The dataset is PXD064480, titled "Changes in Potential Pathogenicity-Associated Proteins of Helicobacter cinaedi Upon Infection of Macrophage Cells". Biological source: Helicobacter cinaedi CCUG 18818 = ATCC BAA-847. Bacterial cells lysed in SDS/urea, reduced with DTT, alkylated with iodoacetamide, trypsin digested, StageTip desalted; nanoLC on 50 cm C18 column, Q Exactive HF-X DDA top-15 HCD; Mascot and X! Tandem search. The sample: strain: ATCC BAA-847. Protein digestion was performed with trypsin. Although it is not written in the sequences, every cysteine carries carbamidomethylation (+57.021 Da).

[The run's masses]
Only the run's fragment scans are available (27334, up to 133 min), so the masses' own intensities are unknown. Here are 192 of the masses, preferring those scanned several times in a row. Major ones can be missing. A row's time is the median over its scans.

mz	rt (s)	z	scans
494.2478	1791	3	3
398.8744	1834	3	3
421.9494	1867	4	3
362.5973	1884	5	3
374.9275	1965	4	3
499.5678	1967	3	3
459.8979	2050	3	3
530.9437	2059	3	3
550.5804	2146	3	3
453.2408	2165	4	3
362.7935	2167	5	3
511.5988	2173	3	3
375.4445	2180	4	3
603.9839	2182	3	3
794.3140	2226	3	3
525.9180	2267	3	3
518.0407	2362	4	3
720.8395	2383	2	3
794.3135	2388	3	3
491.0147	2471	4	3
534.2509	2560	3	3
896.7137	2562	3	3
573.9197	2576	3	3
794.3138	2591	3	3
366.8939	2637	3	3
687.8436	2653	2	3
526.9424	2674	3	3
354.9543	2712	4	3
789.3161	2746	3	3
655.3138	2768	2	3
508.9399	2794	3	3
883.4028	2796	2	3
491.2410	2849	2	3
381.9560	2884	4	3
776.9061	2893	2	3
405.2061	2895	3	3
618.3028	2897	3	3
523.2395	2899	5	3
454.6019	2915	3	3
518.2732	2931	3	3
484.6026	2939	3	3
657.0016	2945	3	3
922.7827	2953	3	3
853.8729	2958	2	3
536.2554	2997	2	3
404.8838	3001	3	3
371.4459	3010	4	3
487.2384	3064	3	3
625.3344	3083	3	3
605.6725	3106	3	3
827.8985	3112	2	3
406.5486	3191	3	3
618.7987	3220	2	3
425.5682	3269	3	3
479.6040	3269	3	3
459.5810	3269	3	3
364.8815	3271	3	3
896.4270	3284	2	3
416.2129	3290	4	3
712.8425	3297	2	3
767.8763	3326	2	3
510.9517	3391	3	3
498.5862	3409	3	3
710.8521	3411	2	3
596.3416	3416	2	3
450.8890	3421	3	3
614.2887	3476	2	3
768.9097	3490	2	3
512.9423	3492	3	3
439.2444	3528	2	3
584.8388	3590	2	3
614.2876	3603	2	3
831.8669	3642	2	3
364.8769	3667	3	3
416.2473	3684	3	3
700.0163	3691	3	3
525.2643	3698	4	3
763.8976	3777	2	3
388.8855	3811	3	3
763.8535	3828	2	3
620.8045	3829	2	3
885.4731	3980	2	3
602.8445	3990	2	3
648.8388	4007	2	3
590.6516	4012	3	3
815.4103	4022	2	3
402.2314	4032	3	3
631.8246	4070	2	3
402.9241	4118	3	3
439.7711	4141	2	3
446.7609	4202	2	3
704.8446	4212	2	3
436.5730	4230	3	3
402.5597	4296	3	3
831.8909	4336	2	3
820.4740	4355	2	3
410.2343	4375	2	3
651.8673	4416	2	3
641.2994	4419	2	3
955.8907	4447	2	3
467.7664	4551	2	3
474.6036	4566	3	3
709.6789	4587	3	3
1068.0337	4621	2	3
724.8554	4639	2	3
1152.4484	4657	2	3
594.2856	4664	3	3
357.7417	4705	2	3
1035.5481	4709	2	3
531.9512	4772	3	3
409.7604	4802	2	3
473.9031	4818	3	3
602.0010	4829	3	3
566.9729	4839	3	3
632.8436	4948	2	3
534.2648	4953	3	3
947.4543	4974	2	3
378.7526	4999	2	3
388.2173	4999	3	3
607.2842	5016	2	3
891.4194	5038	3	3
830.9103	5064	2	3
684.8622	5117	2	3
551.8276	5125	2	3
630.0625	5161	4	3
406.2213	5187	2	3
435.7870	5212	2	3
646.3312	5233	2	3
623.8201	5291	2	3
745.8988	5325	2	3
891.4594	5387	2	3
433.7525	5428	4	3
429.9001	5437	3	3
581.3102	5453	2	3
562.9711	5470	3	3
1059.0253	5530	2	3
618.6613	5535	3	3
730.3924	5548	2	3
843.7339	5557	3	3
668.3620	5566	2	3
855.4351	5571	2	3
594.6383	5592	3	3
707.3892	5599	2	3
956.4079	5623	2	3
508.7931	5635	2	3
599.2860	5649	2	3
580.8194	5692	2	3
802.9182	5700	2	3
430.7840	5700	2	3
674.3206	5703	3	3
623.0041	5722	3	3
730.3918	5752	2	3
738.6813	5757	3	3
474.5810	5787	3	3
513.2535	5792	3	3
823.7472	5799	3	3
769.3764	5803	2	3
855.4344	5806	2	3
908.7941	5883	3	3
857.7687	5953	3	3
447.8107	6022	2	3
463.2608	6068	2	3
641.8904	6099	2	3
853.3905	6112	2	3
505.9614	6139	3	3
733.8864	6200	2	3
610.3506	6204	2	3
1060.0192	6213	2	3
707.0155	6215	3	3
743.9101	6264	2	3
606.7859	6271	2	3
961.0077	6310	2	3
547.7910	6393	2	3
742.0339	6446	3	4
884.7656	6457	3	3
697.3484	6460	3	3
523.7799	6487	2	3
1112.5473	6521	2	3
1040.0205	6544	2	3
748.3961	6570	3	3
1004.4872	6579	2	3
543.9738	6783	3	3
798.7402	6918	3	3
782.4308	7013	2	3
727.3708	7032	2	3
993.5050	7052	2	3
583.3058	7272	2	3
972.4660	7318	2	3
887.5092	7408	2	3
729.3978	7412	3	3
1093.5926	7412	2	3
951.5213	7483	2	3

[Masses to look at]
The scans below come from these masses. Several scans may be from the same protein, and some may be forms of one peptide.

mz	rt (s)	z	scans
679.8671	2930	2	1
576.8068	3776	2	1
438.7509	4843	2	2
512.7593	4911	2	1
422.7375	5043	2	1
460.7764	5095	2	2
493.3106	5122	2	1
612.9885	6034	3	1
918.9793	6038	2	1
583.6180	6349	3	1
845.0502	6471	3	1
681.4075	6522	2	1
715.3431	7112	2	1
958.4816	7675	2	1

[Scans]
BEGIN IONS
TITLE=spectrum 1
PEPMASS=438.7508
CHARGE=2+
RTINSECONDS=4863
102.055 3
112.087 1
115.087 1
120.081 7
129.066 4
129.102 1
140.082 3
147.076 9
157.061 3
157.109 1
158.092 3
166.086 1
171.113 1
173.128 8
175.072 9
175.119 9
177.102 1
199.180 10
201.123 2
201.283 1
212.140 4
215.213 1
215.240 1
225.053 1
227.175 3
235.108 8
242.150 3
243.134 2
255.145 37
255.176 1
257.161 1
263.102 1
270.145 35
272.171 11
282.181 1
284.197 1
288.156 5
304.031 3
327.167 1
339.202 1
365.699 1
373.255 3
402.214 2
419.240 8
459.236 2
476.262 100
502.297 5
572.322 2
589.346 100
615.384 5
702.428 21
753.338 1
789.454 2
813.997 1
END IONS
Peptide call: SSILGFPR [very strong, 99%]
Protein: 5-methyltetrahydropteroyltriglutamate--homocysteine S-methyltransferase (metE, A0AAI8QHW5)
Explained peaks: {"imm R-17": 112.087, "imm F": 120.081, "a2": 147.076, "b2-18": 157.061, "y1-18": 157.109, "y1-17": 158.092, "LG internal": 171.113, "SI-28 internal": 173.128, "b2": 175.072, "y1": 175.119, "IL-28 internal": 199.180, "SI internal": 201.123, "IL internal": 227.175, "y2-17": 255.145, "b3-18": 270.145, "y2": 272.171, "ILG internal": 284.197, "b3": 288.156, "y3-17": 402.214, "y3": 419.240, "y4-17": 459.236, "y4": 476.262, "y5-17": 572.322, "y5": 589.346, "y6": 702.428, "y7": 789.454}

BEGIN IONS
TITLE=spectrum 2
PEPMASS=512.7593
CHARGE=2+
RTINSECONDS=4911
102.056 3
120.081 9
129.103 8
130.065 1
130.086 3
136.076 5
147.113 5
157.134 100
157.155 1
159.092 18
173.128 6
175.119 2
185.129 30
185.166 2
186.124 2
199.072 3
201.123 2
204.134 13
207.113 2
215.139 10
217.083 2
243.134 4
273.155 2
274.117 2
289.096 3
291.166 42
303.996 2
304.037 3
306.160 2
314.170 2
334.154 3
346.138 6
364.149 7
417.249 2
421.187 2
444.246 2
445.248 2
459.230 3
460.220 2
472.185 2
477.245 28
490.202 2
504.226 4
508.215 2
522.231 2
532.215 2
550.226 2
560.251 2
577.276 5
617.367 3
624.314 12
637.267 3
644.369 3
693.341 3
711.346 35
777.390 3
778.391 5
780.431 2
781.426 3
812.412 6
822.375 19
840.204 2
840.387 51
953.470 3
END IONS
Peptide call: ALESFWSGK [very strong, 99%]
Protein: 5-methyltetrahydropteroyltriglutamate--homocysteine S-methyltransferase (metE, A0AAI8QHW5)
Explained peaks: {"imm E": 102.056, "imm F": 120.081, "y1-18": 129.103, "y1-17": 130.086, "y1": 147.113, "a2": 157.134, "imm W": 159.092, "b2": 185.129, "y2-18": 186.124, "ES-18 internal": 199.072, "y2": 204.134, "LE-28 internal": 215.139, "ES internal": 217.083, "LE internal": 243.134, "y3-18": 273.155, "WS internal": 274.117, "y3": 291.166, "FW-28 internal": 306.160, "b3": 314.170, "FW internal": 334.154, "ESF-18 internal": 346.138, "ESF internal": 364.149, "SFW internal": 421.187, "y4-18": 459.230, "y4-17": 460.220, "y4": 477.245, "SFWS internal": 508.215, "ESFW internal": 550.226, "y5": 624.314, "y6-18": 693.341, "y6": 711.346, "y7-18": 822.375, "y7": 840.387, "y8": 953.470}

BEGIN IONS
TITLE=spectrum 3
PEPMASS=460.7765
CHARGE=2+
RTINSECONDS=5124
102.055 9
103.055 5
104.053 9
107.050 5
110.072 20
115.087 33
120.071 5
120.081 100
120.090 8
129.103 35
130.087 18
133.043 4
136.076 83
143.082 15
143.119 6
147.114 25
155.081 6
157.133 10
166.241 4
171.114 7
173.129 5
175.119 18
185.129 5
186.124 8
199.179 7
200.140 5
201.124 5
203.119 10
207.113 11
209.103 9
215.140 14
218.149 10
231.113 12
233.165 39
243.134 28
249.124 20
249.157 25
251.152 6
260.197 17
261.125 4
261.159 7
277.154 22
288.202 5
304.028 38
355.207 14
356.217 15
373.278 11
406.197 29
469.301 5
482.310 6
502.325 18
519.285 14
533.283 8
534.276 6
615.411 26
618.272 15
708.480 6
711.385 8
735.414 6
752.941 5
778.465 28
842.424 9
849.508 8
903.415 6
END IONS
Peptide call: AAYLELIK [very strong, 99%]
Protein: 5-methyltetrahydropteroyltriglutamate--homocysteine S-methyltransferase (metE, A0AAI8QHW5)
Explained peaks: {"imm E": 102.055, "a2": 115.087, "y1-18": 129.103, "y1-17": 130.087, "imm Y": 136.076, "b2": 143.082, "y1": 147.114, "y2": 260.197, "LEL internal": 356.217, "y3": 373.278, "YLE internal": 406.197, "LELI internal": 469.301, "y4": 502.325, "YLEL internal": 519.285, "y5": 615.411, "y6": 778.465, "y7": 849.508}

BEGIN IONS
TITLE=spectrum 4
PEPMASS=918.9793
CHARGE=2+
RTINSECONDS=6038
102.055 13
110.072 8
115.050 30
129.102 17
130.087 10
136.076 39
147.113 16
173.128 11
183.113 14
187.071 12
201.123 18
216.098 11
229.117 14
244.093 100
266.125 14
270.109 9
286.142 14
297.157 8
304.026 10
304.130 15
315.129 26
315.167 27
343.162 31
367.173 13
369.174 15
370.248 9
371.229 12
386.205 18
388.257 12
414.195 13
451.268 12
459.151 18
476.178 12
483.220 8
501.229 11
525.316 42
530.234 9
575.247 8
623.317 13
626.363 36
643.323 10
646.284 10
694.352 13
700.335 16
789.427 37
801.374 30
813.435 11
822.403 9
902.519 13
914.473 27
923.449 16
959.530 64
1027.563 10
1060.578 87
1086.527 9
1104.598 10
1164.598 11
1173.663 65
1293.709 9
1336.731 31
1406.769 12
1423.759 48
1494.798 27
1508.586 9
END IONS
Peptide call: GGEVASYLTGLYTHQIK [very strong, 99%]
Protein: Flagellar secretion chaperone FliS (fliS, A0AAI8QHK8)
Explained peaks: {"imm E": 102.055, "imm H": 110.072, "b2": 115.050, "y1-18": 129.102, "y1-17": 130.087, "imm Y": 136.076, "y1": 147.113, "GE internal": 187.071, "EV-28 internal": 201.123, "a3": 216.098, "EV internal": 229.117, "b3": 244.093, "HQ internal": 266.125, "GEV internal": 286.142, "a4": 315.167, "b4": 343.162, "THQ internal": 367.173, "y3-18": 370.248, "y3-17": 371.229, "a5": 386.205, "y3": 388.257, "b5": 414.195, "b6-18": 483.220, "b6": 501.229, "y4": 525.316, "YTHQ internal": 530.234, "y5": 626.363, "b7-18": 646.284, "y6": 789.427, "y7": 902.519, "y8": 959.530, "y9": 1060.578, "y10": 1173.663, "y11": 1336.731, "y12": 1423.759, "y13": 1494.798}

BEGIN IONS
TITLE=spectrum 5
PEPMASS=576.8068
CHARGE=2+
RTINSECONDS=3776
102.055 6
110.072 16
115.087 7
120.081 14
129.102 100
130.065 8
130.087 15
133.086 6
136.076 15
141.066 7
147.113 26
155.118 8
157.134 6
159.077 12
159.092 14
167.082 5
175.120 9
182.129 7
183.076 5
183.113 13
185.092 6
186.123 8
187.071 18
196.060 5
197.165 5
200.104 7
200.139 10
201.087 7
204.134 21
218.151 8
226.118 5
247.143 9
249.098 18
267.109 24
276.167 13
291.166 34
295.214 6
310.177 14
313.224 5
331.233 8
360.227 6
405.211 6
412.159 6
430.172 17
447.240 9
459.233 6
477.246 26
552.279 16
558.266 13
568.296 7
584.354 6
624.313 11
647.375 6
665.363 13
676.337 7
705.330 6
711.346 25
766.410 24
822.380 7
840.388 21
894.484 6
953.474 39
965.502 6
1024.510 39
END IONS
Compared with scan 2, the neutral mass is about 128.09 Da heavier. The peaks in common include scan 2's y1, y2, y3, y4, y5, y6, y7 and y8. Shifted by that mass: scan 2's b2 to 313.224 (b3 here).
Peptide call: KALESFWSGK [very strong, 99%]
Protein: 5-methyltetrahydropteroyltriglutamate--homocysteine S-methyltransferase (metE, A0AAI8QHW5)
Explained peaks: {"imm E": 102.055, "imm F": 120.081, "y1-18": 129.102, "y1-17": 130.087, "y1": 147.113, "imm W": 159.092, "b2-18": 182.129, "b2-17": 183.113, "y2-18": 186.123, "b2": 200.139, "y2": 204.134, "y3": 291.166, "b3-18": 295.214, "b3": 313.224, "y4-18": 459.233, "y4": 477.246, "prec-17(2+)": 568.296, "y5": 624.313, "y6": 711.346, "y7-18": 822.380, "y7": 840.388, "y8": 953.474, "y9": 1024.510}
Likely interfering peptide: GEAQTLFETR/2 at m/z 576.29, with y1 175.120, b2 187.071, y2 276.167, y3 405.211, y4 552.279, y5 665.363, y6 766.410, y8 965.502

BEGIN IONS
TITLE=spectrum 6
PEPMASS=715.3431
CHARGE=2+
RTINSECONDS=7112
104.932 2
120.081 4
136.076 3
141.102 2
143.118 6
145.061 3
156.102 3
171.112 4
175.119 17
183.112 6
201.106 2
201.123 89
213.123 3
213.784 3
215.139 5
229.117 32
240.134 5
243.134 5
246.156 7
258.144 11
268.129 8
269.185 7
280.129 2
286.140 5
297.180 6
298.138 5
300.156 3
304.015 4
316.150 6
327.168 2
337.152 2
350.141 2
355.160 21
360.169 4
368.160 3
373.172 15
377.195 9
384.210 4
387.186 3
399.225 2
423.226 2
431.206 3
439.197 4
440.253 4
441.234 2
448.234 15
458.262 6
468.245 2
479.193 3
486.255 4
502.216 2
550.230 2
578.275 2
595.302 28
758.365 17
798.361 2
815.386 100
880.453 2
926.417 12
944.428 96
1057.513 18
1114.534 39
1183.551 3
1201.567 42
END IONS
Peptide call: DLSGLEGYFAMAR [very strong, 99%]
Protein: 5-methyltetrahydropteroyltriglutamate--homocysteine S-methyltransferase (metE, A0AAI8QHW5)
Explained peaks: {"imm F": 120.081, "imm Y": 136.076, "GL-28 internal": 143.118, "SG internal": 145.061, "GL internal": 171.112, "y1": 175.119, "a2": 201.123, "LE-28 internal": 215.139, "b2": 229.117, "LSG-18 internal": 240.134, "LE internal": 243.134, "y2": 246.156, "LSG internal": 258.144, "b3-18": 298.138, "GLE internal": 300.156, "b3": 316.150, "b4-18": 355.160, "y3-17": 360.169, "GYF internal": 368.160, "b4": 373.172, "y3": 377.195, "SGLE internal": 387.186, "y4-17": 431.206, "GYFA internal": 439.197, "y4": 448.234, "a5": 458.262, "b5-18": 468.245, "b5": 486.255, "y5-17": 578.275, "y5": 595.302, "y6": 758.365, "y7-17": 798.361, "y7": 815.386, "y8-18": 926.417, "y8": 944.428, "y9": 1057.513, "y10": 1114.534, "y11-18": 1183.551, "y11": 1201.567}

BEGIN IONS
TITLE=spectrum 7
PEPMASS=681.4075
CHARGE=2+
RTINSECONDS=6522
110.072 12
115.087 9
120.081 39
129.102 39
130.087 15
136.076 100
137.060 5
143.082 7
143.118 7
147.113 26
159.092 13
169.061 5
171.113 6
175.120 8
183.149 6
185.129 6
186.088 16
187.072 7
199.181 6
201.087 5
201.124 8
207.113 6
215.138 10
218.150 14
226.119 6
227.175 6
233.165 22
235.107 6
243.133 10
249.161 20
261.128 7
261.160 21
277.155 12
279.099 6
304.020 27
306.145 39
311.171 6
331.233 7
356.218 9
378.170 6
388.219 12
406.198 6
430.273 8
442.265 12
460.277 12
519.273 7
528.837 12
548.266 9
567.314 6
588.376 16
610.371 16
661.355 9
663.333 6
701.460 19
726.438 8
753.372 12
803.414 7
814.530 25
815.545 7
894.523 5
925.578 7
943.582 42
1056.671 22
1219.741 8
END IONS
Compared with scan 3, the neutral mass is about 441.26 Da heavier. The peaks in common include scan 3's b2 and y1. Moved by the same mass: that scan's y2 to 701.460 (y6 here), y3 to 814.530 (y7 here), y4 to 943.582 (y8 here), y5 to 1056.671 (y9 here), y6 to 1219.741 (y10 here).
Peptide call: AAYLELIKEIAK [very strong, 99%]
Protein: 5-methyltetrahydropteroyltriglutamate--homocysteine S-methyltransferase (metE, A0AAI8QHW5)
Explained peaks: {"a2": 115.087, "y1-18": 129.102, "y1-17": 130.087, "imm Y": 136.076, "b2": 143.082, "y1": 147.113, "IA internal": 185.129, "LI-28 internal": 199.181, "y2-17": 201.124, "AY-28 internal": 207.113, "LE-28 internal": 215.138, "y2": 218.150, "LI internal": 227.175, "AY internal": 235.107, "LE internal": 243.133, "YL-28 internal": 249.161, "YL internal": 277.155, "b3": 306.145, "y3": 331.233, "LEL internal": 356.218, "YLE internal": 406.198, "y4-18": 442.265, "y4": 460.277, "y9(2+)": 528.837, "b5": 548.266, "y5": 588.376, "y10(2+)": 610.371, "b6": 661.355, "y6": 701.460, "y7": 814.530, "y8-18": 925.578, "y8": 943.582, "y9": 1056.671, "y10": 1219.741}

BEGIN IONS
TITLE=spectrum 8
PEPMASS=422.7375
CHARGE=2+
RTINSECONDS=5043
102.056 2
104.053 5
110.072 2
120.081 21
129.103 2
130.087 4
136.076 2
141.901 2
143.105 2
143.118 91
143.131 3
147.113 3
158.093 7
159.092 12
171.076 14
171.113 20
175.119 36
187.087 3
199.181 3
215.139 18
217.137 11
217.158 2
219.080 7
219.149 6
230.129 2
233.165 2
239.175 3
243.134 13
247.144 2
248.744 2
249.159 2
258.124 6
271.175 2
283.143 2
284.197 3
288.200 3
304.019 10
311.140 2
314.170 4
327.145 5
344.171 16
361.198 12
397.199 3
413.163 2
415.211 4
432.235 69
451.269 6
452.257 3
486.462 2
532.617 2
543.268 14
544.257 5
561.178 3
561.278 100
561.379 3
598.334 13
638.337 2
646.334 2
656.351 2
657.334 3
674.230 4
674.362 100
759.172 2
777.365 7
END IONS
Peptide call: GLLEAWR [very strong, 99%]
Protein: Flagellar secretion chaperone FliS (fliS, A0AAI8QHK8)
Explained peaks: {"imm E": 102.056, "a2": 143.118, "y1-17": 158.093, "imm W": 159.092, "b2": 171.113, "y1": 175.119, "LE-28 internal": 215.139, "AW-28 internal": 230.129, "LE internal": 243.134, "AW internal": 258.124, "b3": 284.197, "LEA internal": 314.170, "y2-17": 344.171, "y2": 361.198, "y3-17": 415.211, "y3": 432.235, "y4-18": 543.268, "y4": 561.278, "y5-18": 656.351, "y5-17": 657.334, "y5": 674.362}

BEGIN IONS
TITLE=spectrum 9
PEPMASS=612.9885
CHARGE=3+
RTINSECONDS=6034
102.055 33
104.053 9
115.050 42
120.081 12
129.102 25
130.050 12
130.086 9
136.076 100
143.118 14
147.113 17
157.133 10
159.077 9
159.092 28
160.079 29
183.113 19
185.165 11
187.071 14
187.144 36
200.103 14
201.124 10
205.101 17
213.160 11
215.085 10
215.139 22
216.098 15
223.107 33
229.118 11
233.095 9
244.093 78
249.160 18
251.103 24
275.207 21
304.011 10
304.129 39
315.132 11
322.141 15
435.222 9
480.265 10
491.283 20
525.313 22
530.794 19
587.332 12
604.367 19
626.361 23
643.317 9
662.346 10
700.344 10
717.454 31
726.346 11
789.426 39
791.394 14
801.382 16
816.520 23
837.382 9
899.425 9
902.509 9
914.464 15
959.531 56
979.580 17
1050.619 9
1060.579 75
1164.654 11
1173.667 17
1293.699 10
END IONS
Same neutral mass as scan 4, at another charge and at about the same time. The peaks in common include scan 4's y1, y4, y5, y6, y7, y8, y9 and y10.
Peptide call: GGEVASYLTGLYTHQIK [very strong, 99%]
Protein: Flagellar secretion chaperone FliS (fliS, A0AAI8QHK8)
Explained peaks: {"imm E": 102.055, "b2": 115.050, "y1-18": 129.102, "y1-17": 130.086, "imm Y": 136.076, "y1": 147.113, "AS internal": 159.077, "GE internal": 187.071, "LT-28 internal": 187.144, "EV-28 internal": 201.124, "LT internal": 215.139, "a3": 216.098, "SY-28 internal": 223.107, "EV internal": 229.118, "b3": 244.093, "SY internal": 251.103, "ASY-18 internal": 304.129, "ASY internal": 322.141, "ASYL internal": 435.222, "y8(2+)": 480.265, "y4": 525.313, "y9(2+)": 530.794, "y10(2+)": 587.332, "y5": 626.361, "y6": 789.426, "y7": 902.509, "y8": 959.531, "y9": 1060.579, "y10": 1173.667}
Likely interfering peptide: MTAQLENAYVLLTDKK/3 at m/z 613.33, with b2 233.095, y2 275.207, y4 491.283, y5 604.367, y6 717.454, y7 816.520, y8 979.580, y9 1050.619, y11 1293.699

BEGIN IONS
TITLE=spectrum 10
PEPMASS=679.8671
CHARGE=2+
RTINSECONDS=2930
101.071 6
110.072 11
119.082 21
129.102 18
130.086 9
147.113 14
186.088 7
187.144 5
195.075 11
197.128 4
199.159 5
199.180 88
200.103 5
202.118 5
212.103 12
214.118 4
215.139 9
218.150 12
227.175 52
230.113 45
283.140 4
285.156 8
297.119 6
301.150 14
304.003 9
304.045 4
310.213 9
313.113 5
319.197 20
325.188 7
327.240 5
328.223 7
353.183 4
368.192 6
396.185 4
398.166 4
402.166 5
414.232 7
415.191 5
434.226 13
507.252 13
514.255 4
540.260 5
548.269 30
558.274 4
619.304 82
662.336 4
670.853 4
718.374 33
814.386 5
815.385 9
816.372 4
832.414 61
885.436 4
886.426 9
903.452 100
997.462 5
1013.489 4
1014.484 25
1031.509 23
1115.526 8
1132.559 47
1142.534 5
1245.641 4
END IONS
Peptide call: LLTQANVANDTAK [very strong, 99%]
Protein: Flagellar secretion chaperone FliS (fliS, A0AAI8QHK8)
Explained peaks: {"imm Q": 101.071, "y1-18": 129.102, "y1-17": 130.086, "y1": 147.113, "AN internal": 186.088, "LT-28 internal": 187.144, "LT-18 internal": 197.128, "a2": 199.180, "QA internal": 200.103, "TQ-28 internal": 202.118, "TQ-18 internal": 212.103, "NV internal": 214.118, "LT internal": 215.139, "y2": 218.150, "b2": 227.175, "TQ internal": 230.113, "ANV internal": 285.156, "y6-18(2+)": 301.150, "b3-18": 310.213, "y3": 319.197, "b3": 328.223, "LTQA internal": 414.232, "TQAN internal": 415.191, "y4": 434.226, "y10-18(2+)": 507.252, "y5": 548.269, "y11-17(2+)": 558.274, "y6": 619.304, "y7": 718.374, "y8-17": 815.385, "y8": 832.414, "y9-18": 885.436, "y9-17": 886.426, "y9": 903.452, "y10-17": 1014.484, "y10": 1031.509, "y11-17": 1115.526, "y11": 1132.559, "y12": 1245.641}

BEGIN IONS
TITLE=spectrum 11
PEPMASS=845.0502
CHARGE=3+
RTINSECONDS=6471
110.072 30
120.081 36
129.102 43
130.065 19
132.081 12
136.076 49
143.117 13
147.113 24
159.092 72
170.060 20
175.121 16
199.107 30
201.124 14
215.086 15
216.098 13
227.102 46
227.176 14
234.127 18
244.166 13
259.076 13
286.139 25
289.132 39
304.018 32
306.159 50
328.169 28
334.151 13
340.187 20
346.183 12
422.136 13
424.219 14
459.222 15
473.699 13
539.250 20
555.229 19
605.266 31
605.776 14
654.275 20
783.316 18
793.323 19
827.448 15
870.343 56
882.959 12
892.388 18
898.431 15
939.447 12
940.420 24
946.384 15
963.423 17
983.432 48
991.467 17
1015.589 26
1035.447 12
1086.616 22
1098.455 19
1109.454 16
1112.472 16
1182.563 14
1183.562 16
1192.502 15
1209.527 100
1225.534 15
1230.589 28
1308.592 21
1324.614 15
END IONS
Peptide call: WFNTNYHYVVPELSEDDNYK [very strong, 99%]
Protein: 5-methyltetrahydropteroyltriglutamate--homocysteine S-methyltransferase (metE, A0AAI8QHW5)
Explained peaks: {"imm H": 110.072, "imm F": 120.081, "y1-18": 129.102, "imm Y": 136.076, "y1": 147.113, "imm W": 159.092, "PE-28 internal": 199.107, "LS internal": 201.124, "NT internal": 216.098, "PE internal": 227.102, "a2": 306.159, "b2": 334.151, "PEL internal": 340.187, "y3": 424.219, "b7-17(2+)": 473.699, "y4": 539.250, "b8-17(2+)": 555.229, "y10(2+)": 605.266, "y5": 654.275, "y6": 783.316, "y7": 870.343, "b7-17": 946.384, "b7": 963.423, "y8": 983.432, "b8-17": 1109.454, "y9": 1112.472, "y10-17": 1192.502, "y10": 1209.527, "b9": 1225.534, "y11": 1308.592, "b10": 1324.614}

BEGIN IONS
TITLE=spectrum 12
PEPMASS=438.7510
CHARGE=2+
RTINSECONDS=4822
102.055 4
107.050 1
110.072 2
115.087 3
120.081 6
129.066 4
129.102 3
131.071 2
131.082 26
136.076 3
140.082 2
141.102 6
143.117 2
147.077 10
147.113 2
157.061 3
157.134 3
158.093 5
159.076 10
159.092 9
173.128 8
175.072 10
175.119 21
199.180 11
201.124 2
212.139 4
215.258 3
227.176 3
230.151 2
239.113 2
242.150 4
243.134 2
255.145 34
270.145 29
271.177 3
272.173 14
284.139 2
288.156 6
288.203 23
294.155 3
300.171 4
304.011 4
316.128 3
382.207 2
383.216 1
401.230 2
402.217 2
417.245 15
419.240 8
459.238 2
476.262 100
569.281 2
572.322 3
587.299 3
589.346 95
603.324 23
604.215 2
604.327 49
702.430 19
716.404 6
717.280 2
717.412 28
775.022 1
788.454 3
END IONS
Same precursor as scan 1. Recurring here: scan 1's b2, b3, y1, y2, y3, y4, y5 and y6.
Peptide call: SSILGFPR [very strong, 99%]
Protein: 5-methyltetrahydropteroyltriglutamate--homocysteine S-methyltransferase (metE, A0AAI8QHW5)
Explained peaks: {"imm F": 120.081, "a2": 147.077, "b2-18": 157.061, "y1-17": 158.093, "SI-28 internal": 173.128, "b2": 175.072, "y1": 175.119, "IL-28 internal": 199.180, "SI internal": 201.124, "IL internal": 227.176, "y2-17": 255.145, "b3-18": 270.145, "y2": 272.173, "b3": 288.156, "y3-18": 401.230, "y3-17": 402.217, "y3": 419.240, "y4-17": 459.238, "y4": 476.262, "y5-17": 572.322, "y5": 589.346, "y6": 702.430}

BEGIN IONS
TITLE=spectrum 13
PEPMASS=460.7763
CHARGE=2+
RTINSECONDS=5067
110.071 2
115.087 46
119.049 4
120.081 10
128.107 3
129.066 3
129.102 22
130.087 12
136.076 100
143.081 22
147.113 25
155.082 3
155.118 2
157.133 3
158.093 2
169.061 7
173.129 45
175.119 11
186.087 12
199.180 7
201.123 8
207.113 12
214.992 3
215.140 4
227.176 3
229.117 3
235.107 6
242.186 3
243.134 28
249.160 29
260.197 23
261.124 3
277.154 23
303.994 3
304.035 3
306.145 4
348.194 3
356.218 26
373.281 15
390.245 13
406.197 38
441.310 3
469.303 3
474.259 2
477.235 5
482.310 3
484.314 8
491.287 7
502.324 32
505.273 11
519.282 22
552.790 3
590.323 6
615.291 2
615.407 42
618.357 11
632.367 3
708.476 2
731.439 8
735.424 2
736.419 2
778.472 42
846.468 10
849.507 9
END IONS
The same precursor as scan 3. Recurring here: scan 3's b2, y1, y2, y3, y4, y5, y6 and y7.
Peptide call: AAYLELIK [very strong, 99%]
Protein: 5-methyltetrahydropteroyltriglutamate--homocysteine S-methyltransferase (metE, A0AAI8QHW5)
Explained peaks: {"a2": 115.087, "y1-18": 129.102, "y1-17": 130.087, "imm Y": 136.076, "b2": 143.081, "y1": 147.113, "LI-28 internal": 199.180, "AY-28 internal": 207.113, "LE-28 internal": 215.140, "LI internal": 227.176, "AY internal": 235.107, "y2-18": 242.186, "LE internal": 243.134, "YL-28 internal": 249.160, "y2": 260.197, "YL internal": 277.154, "b3": 306.145, "AYL internal": 348.194, "LEL internal": 356.218, "y3": 373.281, "YLE internal": 406.197, "LELI internal": 469.303, "AYLE internal": 477.235, "y4-18": 484.314, "y4": 502.324, "YLEL internal": 519.282, "y5": 615.407, "y6": 778.472, "y7": 849.507}

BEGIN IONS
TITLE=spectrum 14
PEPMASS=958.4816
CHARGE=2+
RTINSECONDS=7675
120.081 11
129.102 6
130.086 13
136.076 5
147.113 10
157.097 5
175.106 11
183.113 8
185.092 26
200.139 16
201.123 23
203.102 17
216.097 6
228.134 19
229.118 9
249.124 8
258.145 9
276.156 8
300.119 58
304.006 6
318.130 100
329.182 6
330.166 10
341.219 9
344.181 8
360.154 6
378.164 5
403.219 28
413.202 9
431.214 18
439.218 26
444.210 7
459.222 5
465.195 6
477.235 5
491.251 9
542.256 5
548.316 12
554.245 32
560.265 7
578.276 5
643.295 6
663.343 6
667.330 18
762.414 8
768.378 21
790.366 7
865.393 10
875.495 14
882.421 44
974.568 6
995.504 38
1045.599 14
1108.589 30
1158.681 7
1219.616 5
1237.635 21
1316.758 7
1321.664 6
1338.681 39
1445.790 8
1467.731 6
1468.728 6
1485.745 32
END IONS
Peptide call: TTDIFTELLNTLDYEK [very strong, 99%]
Protein: Flagellar secretion chaperone FliS (fliS, A0AAI8QHK8)
Explained peaks: {"imm F": 120.081, "y1-18": 129.102, "y1-17": 130.086, "imm Y": 136.076, "y1": 147.113, "a2": 175.106, "b2-18": 185.092, "LN-28 internal": 200.139, "DI-28 internal": 201.123, "b2": 203.102, "NT internal": 216.097, "LN internal": 228.134, "DI internal": 229.118, "FT internal": 249.124, "y2-18": 258.145, "y2": 276.156, "b3-18": 300.119, "b3": 318.130, "LNT internal": 329.182, "TDI internal": 330.166, "LLN internal": 341.219, "TEL internal": 344.181, "FTE-18 internal": 360.154, "FTE internal": 378.164, "a4": 403.219, "b4-18": 413.202, "b4": 431.214, "y3": 439.218, "NTLD internal": 444.210, "TDIF internal": 477.235, "IFTE internal": 491.251, "y4": 554.245, "b5": 578.276, "y5": 667.330, "y6": 768.378, "b7-18": 790.366, "y7-17": 865.393, "y7": 882.421, "y8": 995.504, "y9": 1108.589, "y10-18": 1219.616, "y10": 1237.635, "y11-17": 1321.664, "y11": 1338.681, "y12-18": 1467.731, "y12-17": 1468.728, "y12": 1485.745}

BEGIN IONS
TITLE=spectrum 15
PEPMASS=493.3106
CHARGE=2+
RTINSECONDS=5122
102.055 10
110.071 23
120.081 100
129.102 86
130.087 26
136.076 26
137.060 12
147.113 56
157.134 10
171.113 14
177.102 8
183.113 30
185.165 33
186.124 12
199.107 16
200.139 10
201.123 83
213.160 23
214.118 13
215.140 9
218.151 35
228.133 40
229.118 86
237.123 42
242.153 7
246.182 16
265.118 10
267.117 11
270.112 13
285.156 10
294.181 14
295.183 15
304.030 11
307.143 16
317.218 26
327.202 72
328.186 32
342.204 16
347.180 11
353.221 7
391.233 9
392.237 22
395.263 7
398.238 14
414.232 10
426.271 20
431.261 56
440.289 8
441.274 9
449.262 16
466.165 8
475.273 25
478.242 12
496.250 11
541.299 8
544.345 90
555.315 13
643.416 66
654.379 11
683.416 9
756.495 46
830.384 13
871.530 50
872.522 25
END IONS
Peptide call: IDIVINVAK as its M+1 isotope [very strong, 99%]
Protein: Flagellar secretion chaperone FliS (fliS, A0AAI8QHK8)
Explained peaks: {"y1-18": 129.102, "y1-17": 130.087, "y1": 147.113, "y2-18": 200.139, "a2": 201.123, "y2": 218.151, "b2": 229.118, "NVA internal": 285.156, "y3": 317.218, "VIN internal": 327.202, "DIV internal": 328.186, "b3": 342.204, "INVA internal": 398.238, "y4-17": 414.232, "VINV internal": 426.271, "y4": 431.261, "IVIN internal": 440.289, "b4": 441.274, "y5": 544.345, "y6": 643.416, "y7": 756.495, "y8": 871.530}

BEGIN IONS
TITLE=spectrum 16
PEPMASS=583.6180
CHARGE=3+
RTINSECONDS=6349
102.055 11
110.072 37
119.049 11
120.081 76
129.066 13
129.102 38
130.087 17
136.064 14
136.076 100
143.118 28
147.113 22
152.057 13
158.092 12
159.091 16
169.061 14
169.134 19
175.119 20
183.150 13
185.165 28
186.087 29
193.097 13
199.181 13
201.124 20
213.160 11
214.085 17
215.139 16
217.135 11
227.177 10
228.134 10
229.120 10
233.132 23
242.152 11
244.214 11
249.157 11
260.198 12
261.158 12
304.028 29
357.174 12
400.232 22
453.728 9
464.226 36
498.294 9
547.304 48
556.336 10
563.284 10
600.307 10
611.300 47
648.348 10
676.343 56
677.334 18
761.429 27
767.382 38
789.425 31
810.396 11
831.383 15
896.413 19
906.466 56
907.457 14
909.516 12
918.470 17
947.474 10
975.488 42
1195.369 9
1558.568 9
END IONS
Peptide call: FRDLSGLEGYFAM(ox)AR [very strong, 99%]
Protein: 5-methyltetrahydropteroyltriglutamate--homocysteine S-methyltransferase (metE, A0AAI8QHW5)
Explained peaks: {"imm E": 102.055, "imm F": 120.081, "imm Y": 136.076, "y1-17": 158.092, "y1": 175.119, "y4-64": 400.232, "y4": 464.226, "y5-64": 547.304, "y5": 611.300, "a6": 648.348, "b6": 676.343, "a7": 761.429, "y7-64": 767.382, "b7": 789.425, "y7": 831.383, "b8": 918.470, "b9": 975.488}

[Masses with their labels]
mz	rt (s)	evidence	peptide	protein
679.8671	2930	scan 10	LLTQANVANDTAK	fliS
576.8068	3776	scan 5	KALESFWSGK	metE
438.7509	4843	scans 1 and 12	SSILGFPR	metE
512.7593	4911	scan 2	ALESFWSGK	metE
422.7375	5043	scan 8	GLLEAWR	fliS
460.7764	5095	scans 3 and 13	AAYLELIK	metE
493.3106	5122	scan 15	IDIVINVAK as its M+1 isotope	fliS
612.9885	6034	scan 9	GGEVASYLTGLYTHQIK	fliS
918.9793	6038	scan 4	GGEVASYLTGLYTHQIK	fliS
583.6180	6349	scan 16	FRDLSGLEGYFAM(ox)AR	metE
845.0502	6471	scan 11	WFNTNYHYVVPELSEDDNYK	metE
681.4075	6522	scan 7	AAYLELIKEIAK	metE
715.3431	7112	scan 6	DLSGLEGYFAMAR	metE
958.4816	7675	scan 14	TTDIFTELLNTLDYEK	fliS

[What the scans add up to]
- Scans 1, 2, 3, 5, 6, 7, 11, 12, 13 and 16: 8 peptides of 5-methyltetrahydropteroyltriglutamate--homocysteine S-methyltransferase (metE, A0AAI8QHW5). These scans cover residues 2-9, 18-27, 79-93, 106-125 and 175-186 of its 751 residues.
- Scans 4, 8, 9, 10, 14 and 15: 5 peptides of Flagellar secretion chaperone FliS (fliS, A0AAI8QHK8). These scans cover residues 57-118 of its 127 residues.